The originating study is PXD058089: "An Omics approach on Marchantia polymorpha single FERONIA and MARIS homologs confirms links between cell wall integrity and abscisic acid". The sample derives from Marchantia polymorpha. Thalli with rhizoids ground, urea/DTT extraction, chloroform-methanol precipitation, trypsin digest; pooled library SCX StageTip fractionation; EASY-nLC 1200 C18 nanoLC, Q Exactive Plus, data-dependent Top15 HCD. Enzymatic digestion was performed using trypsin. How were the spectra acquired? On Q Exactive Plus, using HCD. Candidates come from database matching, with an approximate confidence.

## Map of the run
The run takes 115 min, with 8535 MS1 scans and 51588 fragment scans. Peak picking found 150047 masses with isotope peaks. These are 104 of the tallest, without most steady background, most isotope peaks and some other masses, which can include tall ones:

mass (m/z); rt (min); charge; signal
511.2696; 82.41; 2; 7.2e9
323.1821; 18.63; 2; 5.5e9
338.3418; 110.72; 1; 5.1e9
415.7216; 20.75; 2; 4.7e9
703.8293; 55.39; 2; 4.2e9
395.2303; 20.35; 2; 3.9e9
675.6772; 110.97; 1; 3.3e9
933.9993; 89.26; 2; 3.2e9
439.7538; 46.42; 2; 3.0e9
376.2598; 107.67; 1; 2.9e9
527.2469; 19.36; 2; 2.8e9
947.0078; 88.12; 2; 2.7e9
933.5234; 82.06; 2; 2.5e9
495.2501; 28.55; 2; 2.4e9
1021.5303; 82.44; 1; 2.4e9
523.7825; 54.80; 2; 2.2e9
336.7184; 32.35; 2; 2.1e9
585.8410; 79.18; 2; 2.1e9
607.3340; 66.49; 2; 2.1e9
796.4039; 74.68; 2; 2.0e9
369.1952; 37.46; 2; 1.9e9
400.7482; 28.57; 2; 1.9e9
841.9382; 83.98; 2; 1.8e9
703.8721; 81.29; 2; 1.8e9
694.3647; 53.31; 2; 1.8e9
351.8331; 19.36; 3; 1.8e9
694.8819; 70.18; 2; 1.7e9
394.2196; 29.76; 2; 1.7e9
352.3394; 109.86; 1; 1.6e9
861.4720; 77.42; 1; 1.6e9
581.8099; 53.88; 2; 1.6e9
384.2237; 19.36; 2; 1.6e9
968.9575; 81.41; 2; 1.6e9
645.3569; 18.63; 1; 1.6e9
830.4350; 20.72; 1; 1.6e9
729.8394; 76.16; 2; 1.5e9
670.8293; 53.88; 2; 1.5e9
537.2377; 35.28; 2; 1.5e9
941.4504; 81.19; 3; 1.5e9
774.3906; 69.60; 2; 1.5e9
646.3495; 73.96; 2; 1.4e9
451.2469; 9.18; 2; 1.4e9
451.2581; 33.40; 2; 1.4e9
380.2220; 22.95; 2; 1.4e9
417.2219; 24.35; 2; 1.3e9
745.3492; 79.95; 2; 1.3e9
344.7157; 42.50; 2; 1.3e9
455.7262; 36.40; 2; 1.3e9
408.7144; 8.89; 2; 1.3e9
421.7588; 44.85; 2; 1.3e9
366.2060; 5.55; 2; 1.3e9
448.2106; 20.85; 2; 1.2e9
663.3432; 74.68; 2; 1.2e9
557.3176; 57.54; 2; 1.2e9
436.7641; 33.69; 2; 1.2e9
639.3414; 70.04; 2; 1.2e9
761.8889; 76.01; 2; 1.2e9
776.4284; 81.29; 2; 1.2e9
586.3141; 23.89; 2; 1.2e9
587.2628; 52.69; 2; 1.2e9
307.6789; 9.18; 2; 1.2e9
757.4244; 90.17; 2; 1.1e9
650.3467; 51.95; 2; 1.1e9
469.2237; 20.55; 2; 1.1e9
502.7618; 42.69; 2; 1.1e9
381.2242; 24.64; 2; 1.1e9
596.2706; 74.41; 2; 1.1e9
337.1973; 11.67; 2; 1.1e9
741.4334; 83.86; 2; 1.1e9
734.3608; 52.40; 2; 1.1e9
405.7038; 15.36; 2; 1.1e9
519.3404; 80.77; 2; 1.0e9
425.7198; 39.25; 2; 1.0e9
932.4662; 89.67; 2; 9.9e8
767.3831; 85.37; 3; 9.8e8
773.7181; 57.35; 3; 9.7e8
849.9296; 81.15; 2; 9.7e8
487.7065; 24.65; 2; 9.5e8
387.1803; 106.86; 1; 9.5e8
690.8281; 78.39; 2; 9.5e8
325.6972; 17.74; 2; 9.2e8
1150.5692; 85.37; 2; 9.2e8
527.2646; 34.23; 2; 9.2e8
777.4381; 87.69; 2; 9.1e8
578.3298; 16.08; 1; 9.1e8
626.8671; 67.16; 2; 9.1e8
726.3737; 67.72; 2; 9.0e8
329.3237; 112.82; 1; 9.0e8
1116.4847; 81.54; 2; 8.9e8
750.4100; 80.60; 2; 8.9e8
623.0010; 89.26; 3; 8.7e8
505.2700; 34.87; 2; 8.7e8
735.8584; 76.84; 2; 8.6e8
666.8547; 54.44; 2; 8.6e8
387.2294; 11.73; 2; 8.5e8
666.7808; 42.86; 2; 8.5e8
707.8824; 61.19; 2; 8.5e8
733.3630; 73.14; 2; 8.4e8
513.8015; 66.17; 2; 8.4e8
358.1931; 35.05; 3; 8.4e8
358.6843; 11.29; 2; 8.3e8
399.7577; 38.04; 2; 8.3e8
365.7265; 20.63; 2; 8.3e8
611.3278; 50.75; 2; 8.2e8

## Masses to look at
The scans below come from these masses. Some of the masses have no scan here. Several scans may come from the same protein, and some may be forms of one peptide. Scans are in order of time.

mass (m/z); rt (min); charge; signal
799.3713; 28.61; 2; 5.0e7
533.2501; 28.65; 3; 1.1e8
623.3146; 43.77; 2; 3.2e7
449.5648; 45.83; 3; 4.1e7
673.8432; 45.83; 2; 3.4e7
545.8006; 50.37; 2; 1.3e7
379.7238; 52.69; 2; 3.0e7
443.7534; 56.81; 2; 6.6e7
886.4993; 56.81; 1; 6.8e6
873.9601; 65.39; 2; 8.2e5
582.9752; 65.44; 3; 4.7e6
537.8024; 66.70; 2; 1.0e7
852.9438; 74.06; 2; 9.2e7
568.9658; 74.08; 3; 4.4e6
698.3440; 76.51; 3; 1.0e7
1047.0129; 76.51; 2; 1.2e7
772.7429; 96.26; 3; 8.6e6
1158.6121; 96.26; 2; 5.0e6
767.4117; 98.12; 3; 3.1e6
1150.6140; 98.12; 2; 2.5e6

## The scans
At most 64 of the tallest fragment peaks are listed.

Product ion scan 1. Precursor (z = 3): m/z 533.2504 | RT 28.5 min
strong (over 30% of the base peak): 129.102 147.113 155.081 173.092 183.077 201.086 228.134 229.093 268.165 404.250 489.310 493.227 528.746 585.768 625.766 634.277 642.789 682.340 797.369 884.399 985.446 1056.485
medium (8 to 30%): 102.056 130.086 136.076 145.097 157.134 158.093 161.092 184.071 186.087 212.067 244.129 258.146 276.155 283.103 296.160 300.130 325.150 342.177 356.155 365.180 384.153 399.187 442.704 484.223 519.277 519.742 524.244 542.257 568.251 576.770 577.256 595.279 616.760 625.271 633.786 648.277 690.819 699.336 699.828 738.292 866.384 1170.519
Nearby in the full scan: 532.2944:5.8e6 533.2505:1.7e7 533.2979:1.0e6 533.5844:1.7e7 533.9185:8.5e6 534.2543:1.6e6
Ranking:
1. EAINNATSDYDKEK, probability 99%
Annotated peaks:
a1	102.06
y1-18	129.10
y1-17	130.09
immonium Y	136.08
y1	147.11
int(NA-28)	158.09
a2	173.09
b2-18	183.08
int(NA)	186.09
b2	201.09
int(IN)	228.13
int(NN)	229.09
int(DK)	244.13
y2-18	258.15
y2	276.16
b3-18	296.16
int(NNA)	300.13
int(INN)	342.18
y6(2+)	399.19
y3	404.25
y7(2+)	442.70
y8-18(2+)	484.22
y8(2+)	493.23
y4	519.28
y9-18(2+)	519.74
b5-18	524.24
y9(2+)	528.75
b5	542.26
y10-17(2+)	577.26
y10(2+)	585.77
b6-18	595.28
y11-18(2+)	633.79
y11-17(2+)	634.28
y11(2+)	642.79
y5	682.34
y12-17(2+)	690.82
y12(2+)	699.34
y6	797.37
y7-18	866.38
y7	884.40
y8	985.45
y9	1056.49
y10	1170.52

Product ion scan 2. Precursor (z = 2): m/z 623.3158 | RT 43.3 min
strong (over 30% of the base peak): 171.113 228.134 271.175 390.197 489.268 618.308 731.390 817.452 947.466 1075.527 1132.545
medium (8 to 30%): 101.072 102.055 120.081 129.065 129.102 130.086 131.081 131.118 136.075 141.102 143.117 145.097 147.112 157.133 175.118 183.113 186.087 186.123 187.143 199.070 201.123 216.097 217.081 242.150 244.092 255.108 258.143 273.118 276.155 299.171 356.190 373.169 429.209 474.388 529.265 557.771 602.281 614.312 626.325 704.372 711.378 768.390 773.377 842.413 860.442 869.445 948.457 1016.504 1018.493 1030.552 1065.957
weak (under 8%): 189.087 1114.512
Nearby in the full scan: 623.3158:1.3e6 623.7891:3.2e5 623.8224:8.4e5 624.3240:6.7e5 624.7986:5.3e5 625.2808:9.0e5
Ranking:
1. IGGASEIEVNEK, probability 90%
Annotated peaks:
int(GA-28)	101.07
immonium E	102.06
int(GA)	129.07
y1-18	129.10
y1-17	130.09
a2	143.12
y1	147.11
b2	171.11
int(GGA)	186.09
int(SE-28)	189.09
int(SE-18)	199.07
int(GAS)	216.10
int(SE)	217.08
b3	228.13
int(NE)	244.09
y2-18	258.14
a4	271.18
int(GGAS)	273.12
y2	276.16
b4	299.17
y3-17	373.17
y3	390.20
y4	489.27
y10-18(2+)	529.27
y11-18(2+)	557.77
prec-18(2+)	614.31
y5	618.31
y6	731.39
y7	860.44
y8	947.47
y9	1018.49
y10	1075.53
y11	1132.55

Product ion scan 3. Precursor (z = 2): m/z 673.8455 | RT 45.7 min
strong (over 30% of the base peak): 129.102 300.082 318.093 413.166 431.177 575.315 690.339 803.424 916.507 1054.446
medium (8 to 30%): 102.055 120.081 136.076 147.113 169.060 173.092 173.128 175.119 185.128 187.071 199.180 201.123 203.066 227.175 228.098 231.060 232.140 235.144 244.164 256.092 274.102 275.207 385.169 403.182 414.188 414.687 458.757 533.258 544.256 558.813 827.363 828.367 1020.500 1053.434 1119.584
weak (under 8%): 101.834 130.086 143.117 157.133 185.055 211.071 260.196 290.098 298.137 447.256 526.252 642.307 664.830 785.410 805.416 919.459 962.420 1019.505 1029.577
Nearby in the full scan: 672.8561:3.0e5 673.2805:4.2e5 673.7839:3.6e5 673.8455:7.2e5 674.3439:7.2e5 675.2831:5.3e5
Ranking:
1. DDSIILDGAGDKK, probability 99%
Annotated peaks:
y1-18	129.10
y1-17	130.09
y1	147.11
int(SI-28)	173.13
int(II-28)	199.18
int(SI)	201.12
a2	203.07
int(II)	227.18
b2	231.06
y2	275.21
a3	290.10
b3-18	300.08
b3	318.09
a4	403.18
b4-18	413.17
b4	431.18
y4	447.26
y9(2+)	458.76
b5-18	526.25
b5	544.26
y11(2+)	558.81
y6	575.32
prec-18(2+)	664.83
y7	690.34
y8-18	785.41
y8	803.42
y9	916.51

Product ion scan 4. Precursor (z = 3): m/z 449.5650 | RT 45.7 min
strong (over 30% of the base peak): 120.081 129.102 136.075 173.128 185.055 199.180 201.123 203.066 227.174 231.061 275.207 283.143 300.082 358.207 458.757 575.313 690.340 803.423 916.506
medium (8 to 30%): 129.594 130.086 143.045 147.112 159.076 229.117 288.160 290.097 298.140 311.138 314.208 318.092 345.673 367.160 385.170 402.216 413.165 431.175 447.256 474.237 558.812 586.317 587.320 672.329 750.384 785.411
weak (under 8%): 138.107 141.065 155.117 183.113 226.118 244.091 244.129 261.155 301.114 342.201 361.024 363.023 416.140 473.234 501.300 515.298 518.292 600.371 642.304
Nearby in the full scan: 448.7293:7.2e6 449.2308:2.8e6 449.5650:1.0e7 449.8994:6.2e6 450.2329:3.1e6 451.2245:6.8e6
The same neutral mass as scan 3, at another charge and at about the same time. Shared peaks include scan 3's y2, y4, y6, y7, y8, y9, y9(2+) and y11(2+).
Ranking:
1. DDSIILDGAGDKK, probability 99%
Annotated peaks:
y1-18	129.10
y2-17(2+)	129.59
y1-17	130.09
y2(2+)	138.11
y1	147.11
int(SI-28)	173.13
int(SI-18)	183.11
int(II-28)	199.18
int(SI)	201.12
a2	203.07
int(II)	227.17
int(LD)	229.12
b2	231.06
int(DGA)	244.09
int(DK)	244.13
y2	275.21
y6(2+)	288.16
a3	290.10
b3-18	300.08
int(DGAG)	301.11
int(SII)	314.21
b3	318.09
int(ILD)	342.20
y7(2+)	345.67
y8(2+)	402.22
b4-18	413.17
b4	431.18
y4	447.26
y9(2+)	458.76
y10(2+)	515.30
y5	518.29
y11(2+)	558.81
y6	575.31
y7-18	672.33
y7	690.34
y8-18	785.41
y8	803.42
y9	916.51

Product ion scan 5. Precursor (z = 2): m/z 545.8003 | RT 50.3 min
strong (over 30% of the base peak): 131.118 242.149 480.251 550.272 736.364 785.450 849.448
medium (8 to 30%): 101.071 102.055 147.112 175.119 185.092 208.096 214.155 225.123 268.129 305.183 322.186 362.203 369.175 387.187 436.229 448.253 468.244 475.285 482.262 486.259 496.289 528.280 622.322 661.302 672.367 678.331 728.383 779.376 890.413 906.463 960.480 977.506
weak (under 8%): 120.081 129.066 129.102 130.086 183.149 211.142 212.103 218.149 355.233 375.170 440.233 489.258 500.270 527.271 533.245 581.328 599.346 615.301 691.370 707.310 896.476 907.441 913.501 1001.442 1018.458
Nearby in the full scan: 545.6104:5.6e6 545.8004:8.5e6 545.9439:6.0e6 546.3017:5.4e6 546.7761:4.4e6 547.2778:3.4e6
Ranking:
1. IQLNM[+15.9949]LGSAK, probability 99%
Annotated peaks:
immonium Q	101.07
y1-18	129.10
y1-17	130.09
y1	147.11
a2	214.16
y2	218.15
b2-17	225.12
b2	242.15
y3	305.18
b3	355.23
y4	362.20
int(LNM[+15.9949])	375.17
y5	475.29
y9-18(2+)	480.25
y9(2+)	489.26
y6	622.32
y7-64	672.37
y7	736.36
y8-64	785.45
y8	849.45
y9-17	960.48
y9	977.51
Further peaks fit a co-eluting peptide: IPSTTVEQTQNNFR (3+), giving y1 175.12, b2 211.14, y2 322.19, y3 436.23, b5 500.27, y4 550.27, y5 678.33, b7 728.38, y6 779.38, y7 907.44

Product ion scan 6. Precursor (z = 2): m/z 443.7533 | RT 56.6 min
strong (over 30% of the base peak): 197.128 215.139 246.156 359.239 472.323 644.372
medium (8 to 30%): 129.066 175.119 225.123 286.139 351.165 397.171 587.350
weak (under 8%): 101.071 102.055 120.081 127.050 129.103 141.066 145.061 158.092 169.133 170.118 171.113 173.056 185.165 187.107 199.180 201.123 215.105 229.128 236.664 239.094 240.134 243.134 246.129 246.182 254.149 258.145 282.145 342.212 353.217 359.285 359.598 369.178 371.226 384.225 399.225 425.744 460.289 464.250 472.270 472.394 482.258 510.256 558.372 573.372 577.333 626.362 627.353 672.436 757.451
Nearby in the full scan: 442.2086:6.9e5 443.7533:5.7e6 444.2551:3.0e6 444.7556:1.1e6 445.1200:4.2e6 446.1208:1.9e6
Ranking:
1. EIGDLIAR, probability 99%
Annotated peaks:
a1	102.06
int(GD-28)	145.06
y1-17	158.09
int(IG)	171.11
int(GD)	173.06
y1	175.12
a2	215.14
b2-18	225.12
y2-17	229.13
y4(2+)	236.66
b2	243.13
y2	246.16
b3-18	282.15
int(IGD)	286.14
y3-17	342.21
y3	359.24
b4-18	397.17
int(IGDL)	399.23
y4	472.32
b5-18	510.26
y5	587.35
y6-18	626.36
y6	644.37
y7	757.45

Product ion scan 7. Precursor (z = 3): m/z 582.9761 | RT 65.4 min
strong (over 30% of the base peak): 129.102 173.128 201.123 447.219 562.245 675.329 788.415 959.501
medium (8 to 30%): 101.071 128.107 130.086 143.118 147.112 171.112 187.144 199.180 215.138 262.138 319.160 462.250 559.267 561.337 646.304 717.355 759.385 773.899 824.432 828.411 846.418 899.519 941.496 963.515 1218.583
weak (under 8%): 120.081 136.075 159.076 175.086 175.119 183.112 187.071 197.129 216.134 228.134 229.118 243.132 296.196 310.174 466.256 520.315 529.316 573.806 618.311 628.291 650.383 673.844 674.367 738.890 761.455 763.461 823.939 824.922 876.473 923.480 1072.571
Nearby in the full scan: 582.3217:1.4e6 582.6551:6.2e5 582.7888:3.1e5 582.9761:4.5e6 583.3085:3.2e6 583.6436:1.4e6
Ranking:
1. VTISKDDSIILDGAGDK, probability 99%
Annotated peaks:
y1-18	129.10
y1-17	130.09
y1	147.11
a2	173.13
b2-18	183.11
int(TI-28)	187.14
int(TI-18)	197.13
b2	201.12
int(TI)	215.14
int(SK)	216.13
int(LD)	229.12
y2	262.14
b3-18	296.20
y3	319.16
y5	447.22
y6	562.25
y13(2+)	673.84
y7	675.33
y14(2+)	717.36
b7	759.39
y15(2+)	773.90
y8	788.42
b8-18	828.41
b8	846.42
b9-18	941.50
b9	959.50
y12	1218.58

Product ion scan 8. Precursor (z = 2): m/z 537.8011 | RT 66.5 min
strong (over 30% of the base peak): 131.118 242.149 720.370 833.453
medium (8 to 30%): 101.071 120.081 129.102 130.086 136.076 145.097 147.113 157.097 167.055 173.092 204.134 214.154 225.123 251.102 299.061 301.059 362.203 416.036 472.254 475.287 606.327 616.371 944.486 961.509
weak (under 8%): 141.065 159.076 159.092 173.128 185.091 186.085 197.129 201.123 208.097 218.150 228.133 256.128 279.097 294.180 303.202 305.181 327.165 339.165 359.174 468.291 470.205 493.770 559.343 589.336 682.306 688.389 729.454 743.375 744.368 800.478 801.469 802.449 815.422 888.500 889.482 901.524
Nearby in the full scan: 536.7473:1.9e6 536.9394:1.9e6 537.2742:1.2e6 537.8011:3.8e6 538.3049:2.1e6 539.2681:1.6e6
Compared with scan 5, the neutral mass is about 16.00 Da lighter. Recurring here: scan 5's b2, y1, y2, y3, y4 and y5. Moved by the same mass: that scan's y6 to 606.33, y7 to 720.37, y8 to 833.45, y9 to 961.51.
Ranking:
1. IQLNMLGSAK, probability 99%
Annotated peaks:
immonium Q	101.07
y1-18	129.10
y1-17	130.09
int(SA-18)	141.07
y1	147.11
int(SA)	159.08
y2-17	201.12
a2	214.15
y2	218.15
b2-17	225.12
int(LN)	228.13
b2	242.15
y3	305.18
int(LNM)	359.17
y4	362.20
y9-18(2+)	472.25
y5	475.29
y6	606.33
y7	720.37
y8	833.45
y9-17	944.49
y9	961.51

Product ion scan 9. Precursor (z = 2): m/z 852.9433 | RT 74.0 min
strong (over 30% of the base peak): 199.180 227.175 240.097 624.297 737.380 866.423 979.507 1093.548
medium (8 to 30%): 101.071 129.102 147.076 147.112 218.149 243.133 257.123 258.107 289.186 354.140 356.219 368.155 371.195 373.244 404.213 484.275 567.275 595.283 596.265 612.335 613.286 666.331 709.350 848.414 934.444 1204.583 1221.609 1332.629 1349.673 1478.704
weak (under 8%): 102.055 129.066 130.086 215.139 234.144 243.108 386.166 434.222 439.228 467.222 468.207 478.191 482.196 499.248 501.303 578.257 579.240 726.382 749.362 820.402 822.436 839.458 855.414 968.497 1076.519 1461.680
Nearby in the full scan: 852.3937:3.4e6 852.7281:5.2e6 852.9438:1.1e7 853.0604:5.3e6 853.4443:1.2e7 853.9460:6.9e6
Ranking:
1. LLEQQNLEIGYDAAK, probability 99%
Annotated peaks:
immonium Q	101.07
immonium E	102.06
y1-18	129.10
y1-17	130.09
y1	147.11
a2	199.18
int(LE-28)	215.14
y2	218.15
b2	227.18
int(EQ-18)	240.10
int(QN)	243.11
int(LE)	243.13
int(QQ)	257.12
int(EQ)	258.11
y3	289.19
b3	356.22
int(EQQ-18)	368.16
int(EQQ)	386.17
y4	404.21
b4	484.28
int(LEQQ)	499.25
y5	567.28
b5	612.34
y6	624.30
y12-18(2+)	666.33
b6-17	709.35
b6	726.38
y7	737.38
b7-17	822.44
b7	839.46
y8-18	848.41
y8	866.42
b8	968.50
y9	979.51
y10-17	1076.52
y10	1093.55
y11-17	1204.58
y11	1221.61
y12-17	1332.63
y12	1349.67
y13-17	1461.68
y13	1478.70
Further peaks fit a co-eluting peptide: GETDM[+15.9949]GSKEDIIESINASEVAESK (3+), giving y2 234.14, y4 434.22, y7 749.36, y8 820.40, y9 934.44

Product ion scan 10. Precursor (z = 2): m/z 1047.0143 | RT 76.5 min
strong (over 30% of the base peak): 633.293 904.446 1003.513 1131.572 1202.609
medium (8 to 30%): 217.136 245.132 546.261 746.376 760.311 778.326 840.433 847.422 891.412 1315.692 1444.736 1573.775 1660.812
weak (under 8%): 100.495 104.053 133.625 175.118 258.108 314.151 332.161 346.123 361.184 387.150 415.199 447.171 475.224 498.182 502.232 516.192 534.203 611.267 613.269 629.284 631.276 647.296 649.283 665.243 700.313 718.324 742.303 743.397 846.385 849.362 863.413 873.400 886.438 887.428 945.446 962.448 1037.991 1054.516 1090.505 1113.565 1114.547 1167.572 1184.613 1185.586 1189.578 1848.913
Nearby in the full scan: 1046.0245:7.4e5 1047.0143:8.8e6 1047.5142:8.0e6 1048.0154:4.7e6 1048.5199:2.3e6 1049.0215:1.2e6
Ranking:
1. MISTSEEIAQVGTISANGER, probability 99%
Annotated peaks:
immonium M	104.05
y1	175.12
a2	217.14
b2	245.13
b3-18	314.15
b3	332.16
int(SEE)	346.12
y3	361.18
b4-18	415.20
int(TSEE)	447.17
y4	475.22
b5-18	502.23
y5	546.26
b6-18	631.28
y6	633.29
b6	649.28
y7	746.38
b7-18	760.31
b7	778.33
y8	847.42
a8	863.41
b8-18	873.40
y9-18	886.44
y9-17	887.43
b8	891.41
y9	904.45
b9	962.45
y10	1003.51
b10	1090.51
y11-18	1113.57
y11-17	1114.55
y11	1131.57
y12-17	1185.59
b11	1189.58
y12	1202.61
y13	1315.69
y14	1444.74
y15	1573.78
y16	1660.81

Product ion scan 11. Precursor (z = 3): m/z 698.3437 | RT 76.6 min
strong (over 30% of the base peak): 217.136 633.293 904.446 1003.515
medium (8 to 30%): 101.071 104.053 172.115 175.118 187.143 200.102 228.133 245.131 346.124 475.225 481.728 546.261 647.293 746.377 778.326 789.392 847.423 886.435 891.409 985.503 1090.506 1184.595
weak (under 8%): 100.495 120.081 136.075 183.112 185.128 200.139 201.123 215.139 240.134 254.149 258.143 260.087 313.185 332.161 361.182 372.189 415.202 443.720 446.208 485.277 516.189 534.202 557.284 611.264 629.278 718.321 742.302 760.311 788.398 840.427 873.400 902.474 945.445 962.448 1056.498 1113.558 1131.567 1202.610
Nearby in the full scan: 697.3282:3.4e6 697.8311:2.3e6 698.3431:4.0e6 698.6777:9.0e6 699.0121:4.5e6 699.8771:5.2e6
Same neutral mass as scan 10, at another charge and at about the same time. Shared peaks include scan 10's y5, y6, y7, y8, y9, y10, y11 and y12.
Ranking:
1. MISTSEEIAQVGTISANGER, probability 99%
Annotated peaks:
immonium Q	101.07
immonium M	104.05
y1	175.12
int(IS-18)	183.11
int(IA)	185.13
int(TI-28)	187.14
int(AQ)	200.10
int(QV-28)	200.14
int(IS)	201.12
int(TI)	215.14
a2	217.14
int(QV)	228.13
int(VGT-18)	240.13
b2	245.13
int(VGT)	258.14
int(IAQ)	313.19
b3	332.16
int(SEE)	346.12
y3	361.18
b4-18	415.20
y9-18(2+)	443.72
y4	475.23
y5	546.26
y11-18(2+)	557.28
y6	633.29
y7	746.38
b7-18	760.31
b7	778.33
y8	847.42
b8-18	873.40
y9-18	886.44
b8	891.41
y9	904.45
b9	962.45
y10-18	985.50
y10	1003.52
b10	1090.51
y11-18	1113.56
y11	1131.57
y12-18	1184.60
y12	1202.61

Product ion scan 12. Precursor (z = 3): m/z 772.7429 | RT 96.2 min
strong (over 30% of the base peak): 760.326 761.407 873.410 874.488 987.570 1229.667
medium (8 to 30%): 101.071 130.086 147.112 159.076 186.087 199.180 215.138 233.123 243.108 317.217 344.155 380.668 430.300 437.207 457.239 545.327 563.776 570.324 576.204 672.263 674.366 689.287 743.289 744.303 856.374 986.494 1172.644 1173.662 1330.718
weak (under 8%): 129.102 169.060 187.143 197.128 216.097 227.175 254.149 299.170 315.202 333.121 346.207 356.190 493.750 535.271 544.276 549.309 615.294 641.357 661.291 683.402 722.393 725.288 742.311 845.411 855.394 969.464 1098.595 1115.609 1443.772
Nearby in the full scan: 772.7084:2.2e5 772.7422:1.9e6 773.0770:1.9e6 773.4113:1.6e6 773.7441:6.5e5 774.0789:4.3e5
Ranking:
1. ANM[+15.9949]QDLAILTGGQLISEDLGLK, probability 99%
Annotated peaks:
immonium Q	101.07
y1-18	129.10
y1-17	130.09
y1	147.11
int(TG)	159.08
b2-17	169.06
b2	186.09
int(LT-28)	187.14
int(LT-18)	197.13
int(IL-28)	199.18
int(LT)	215.14
int(TGG)	216.10
int(IL)	227.18
int(GGQ)	243.11
int(GQL)	299.17
y3	317.22
b3	333.12
int(TGGQ)	344.16
int(GGQL)	356.19
y4	430.30
y5	545.33
y10-18(2+)	549.31
b5	576.20
a6	661.29
b6-17	672.26
y6	674.37
b6	689.29
b7-18	742.31
b7	760.33
y7	761.41
a8	845.41
b8-18	855.39
b8-17	856.37
b8	873.41
y8	874.49
b9-17	969.46
b9	986.49
y9	987.57
y10-17	1098.60
y11	1172.64
y12	1229.67
y13	1330.72

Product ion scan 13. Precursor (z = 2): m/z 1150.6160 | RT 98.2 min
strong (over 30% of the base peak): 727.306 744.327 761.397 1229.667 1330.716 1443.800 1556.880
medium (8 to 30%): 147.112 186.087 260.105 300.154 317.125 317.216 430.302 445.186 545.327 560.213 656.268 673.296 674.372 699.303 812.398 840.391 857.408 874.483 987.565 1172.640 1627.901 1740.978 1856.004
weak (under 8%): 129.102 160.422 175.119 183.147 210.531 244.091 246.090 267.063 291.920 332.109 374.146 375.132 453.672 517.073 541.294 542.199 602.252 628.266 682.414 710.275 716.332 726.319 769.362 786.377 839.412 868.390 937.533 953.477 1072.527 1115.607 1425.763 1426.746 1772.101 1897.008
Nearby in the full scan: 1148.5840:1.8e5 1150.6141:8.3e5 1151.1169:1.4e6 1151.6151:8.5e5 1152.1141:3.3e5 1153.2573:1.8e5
Relative to scan 12, this peptide measures about 15.99 Da lighter. Recurring here: scan 12's y5, y6, y7, y8, y9, y11, y12 and y13. Moved by the same mass: scan 12's b3 to 317.13, b5 to 560.21, b6 to 673.30, b7 to 744.33, b8 to 857.41.
Ranking:
1. ANMQDLAILTGGQLISEDLGLK, probability 99%
Annotated peaks:
y1-18	129.10
y1	147.11
b2	186.09
int(QD)	244.09
int(NM)	246.09
int(MQ)	260.11
int(DLA)	300.15
b3	317.13
y3	317.22
int(SED)	332.11
int(NMQ)	374.15
int(MQD)	375.13
y4	430.30
b4	445.19
b5-18	542.20
y5	545.33
b5	560.21
b6-17	656.27
b6	673.30
y6	674.37
a7	716.33
b7-18	726.32
b7-17	727.31
b7	744.33
y7	761.40
b8-18	839.41
b8-17	840.39
b8	857.41
y8	874.48
b9-17	953.48
y9	987.57
y10	1115.61
y11	1172.64
y12	1229.67
y13	1330.72
y14-18	1425.76
b14	1426.75
y14	1443.80
y15	1556.88
y16	1627.90
y17	1740.98
y18	1856.00

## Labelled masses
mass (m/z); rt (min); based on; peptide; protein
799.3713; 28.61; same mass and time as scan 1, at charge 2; EAINNATSDYDKEK; Uncharacterized protein (A0A176VMT4)
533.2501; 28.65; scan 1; EAINNATSDYDKEK; Uncharacterized protein (A0A176VMT4)
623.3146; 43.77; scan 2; IGGASEIEVNEK; Uncharacterized protein (A0A176VMT4)
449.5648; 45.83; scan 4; DDSIILDGAGDKK; Uncharacterized protein (A0A176VMT4)
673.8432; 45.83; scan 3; DDSIILDGAGDKK; Uncharacterized protein (A0A176VMT4)
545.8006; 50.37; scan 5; IQLNM[+15.9949]LGSAK; Uncharacterized protein (A0A176VMT4)
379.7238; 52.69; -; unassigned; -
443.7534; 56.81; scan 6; EIGDLIAR; Uncharacterized protein (A0A176VMT4)
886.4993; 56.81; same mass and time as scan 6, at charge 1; EIGDLIAR; Uncharacterized protein (A0A176VMT4)
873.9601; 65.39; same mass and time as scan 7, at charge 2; VTISKDDSIILDGAGDK; Uncharacterized protein (A0A176VMT4)
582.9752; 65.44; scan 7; VTISKDDSIILDGAGDK; Uncharacterized protein (A0A176VMT4)
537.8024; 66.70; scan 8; IQLNMLGSAK; Uncharacterized protein (A0A176VMT4)
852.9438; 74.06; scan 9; LLEQQNLEIGYDAAK; Uncharacterized protein (A0A176VMT4)
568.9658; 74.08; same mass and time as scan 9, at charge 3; LLEQQNLEIGYDAAK; Uncharacterized protein (A0A176VMT4)
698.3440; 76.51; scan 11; MISTSEEIAQVGTISANGER; Uncharacterized protein (A0A176VMT4)
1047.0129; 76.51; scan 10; MISTSEEIAQVGTISANGER; Uncharacterized protein (A0A176VMT4)
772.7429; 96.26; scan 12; ANM[+15.9949]QDLAILTGGQLISEDLGLK; Uncharacterized protein (A0A176VMT4)
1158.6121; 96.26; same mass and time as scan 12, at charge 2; ANM[+15.9949]QDLAILTGGQLISEDLGLK; Uncharacterized protein (A0A176VMT4)
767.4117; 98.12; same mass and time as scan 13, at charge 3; ANMQDLAILTGGQLISEDLGLK; Uncharacterized protein (A0A176VMT4)
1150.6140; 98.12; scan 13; ANMQDLAILTGGQLISEDLGLK; Uncharacterized protein (A0A176VMT4)

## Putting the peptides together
- Scans 1, 2, 3, 4, 5, 6, 7, 8, 9, 10, 11, 12 and 13: 9 peptides of Uncharacterized protein (AXG93_2619s1100, A0A176VMT4). These scans cover residues 170-197, 320-341, 345-354, 356-373, 384-397, 414-425 and 504-518 of its 600 residues.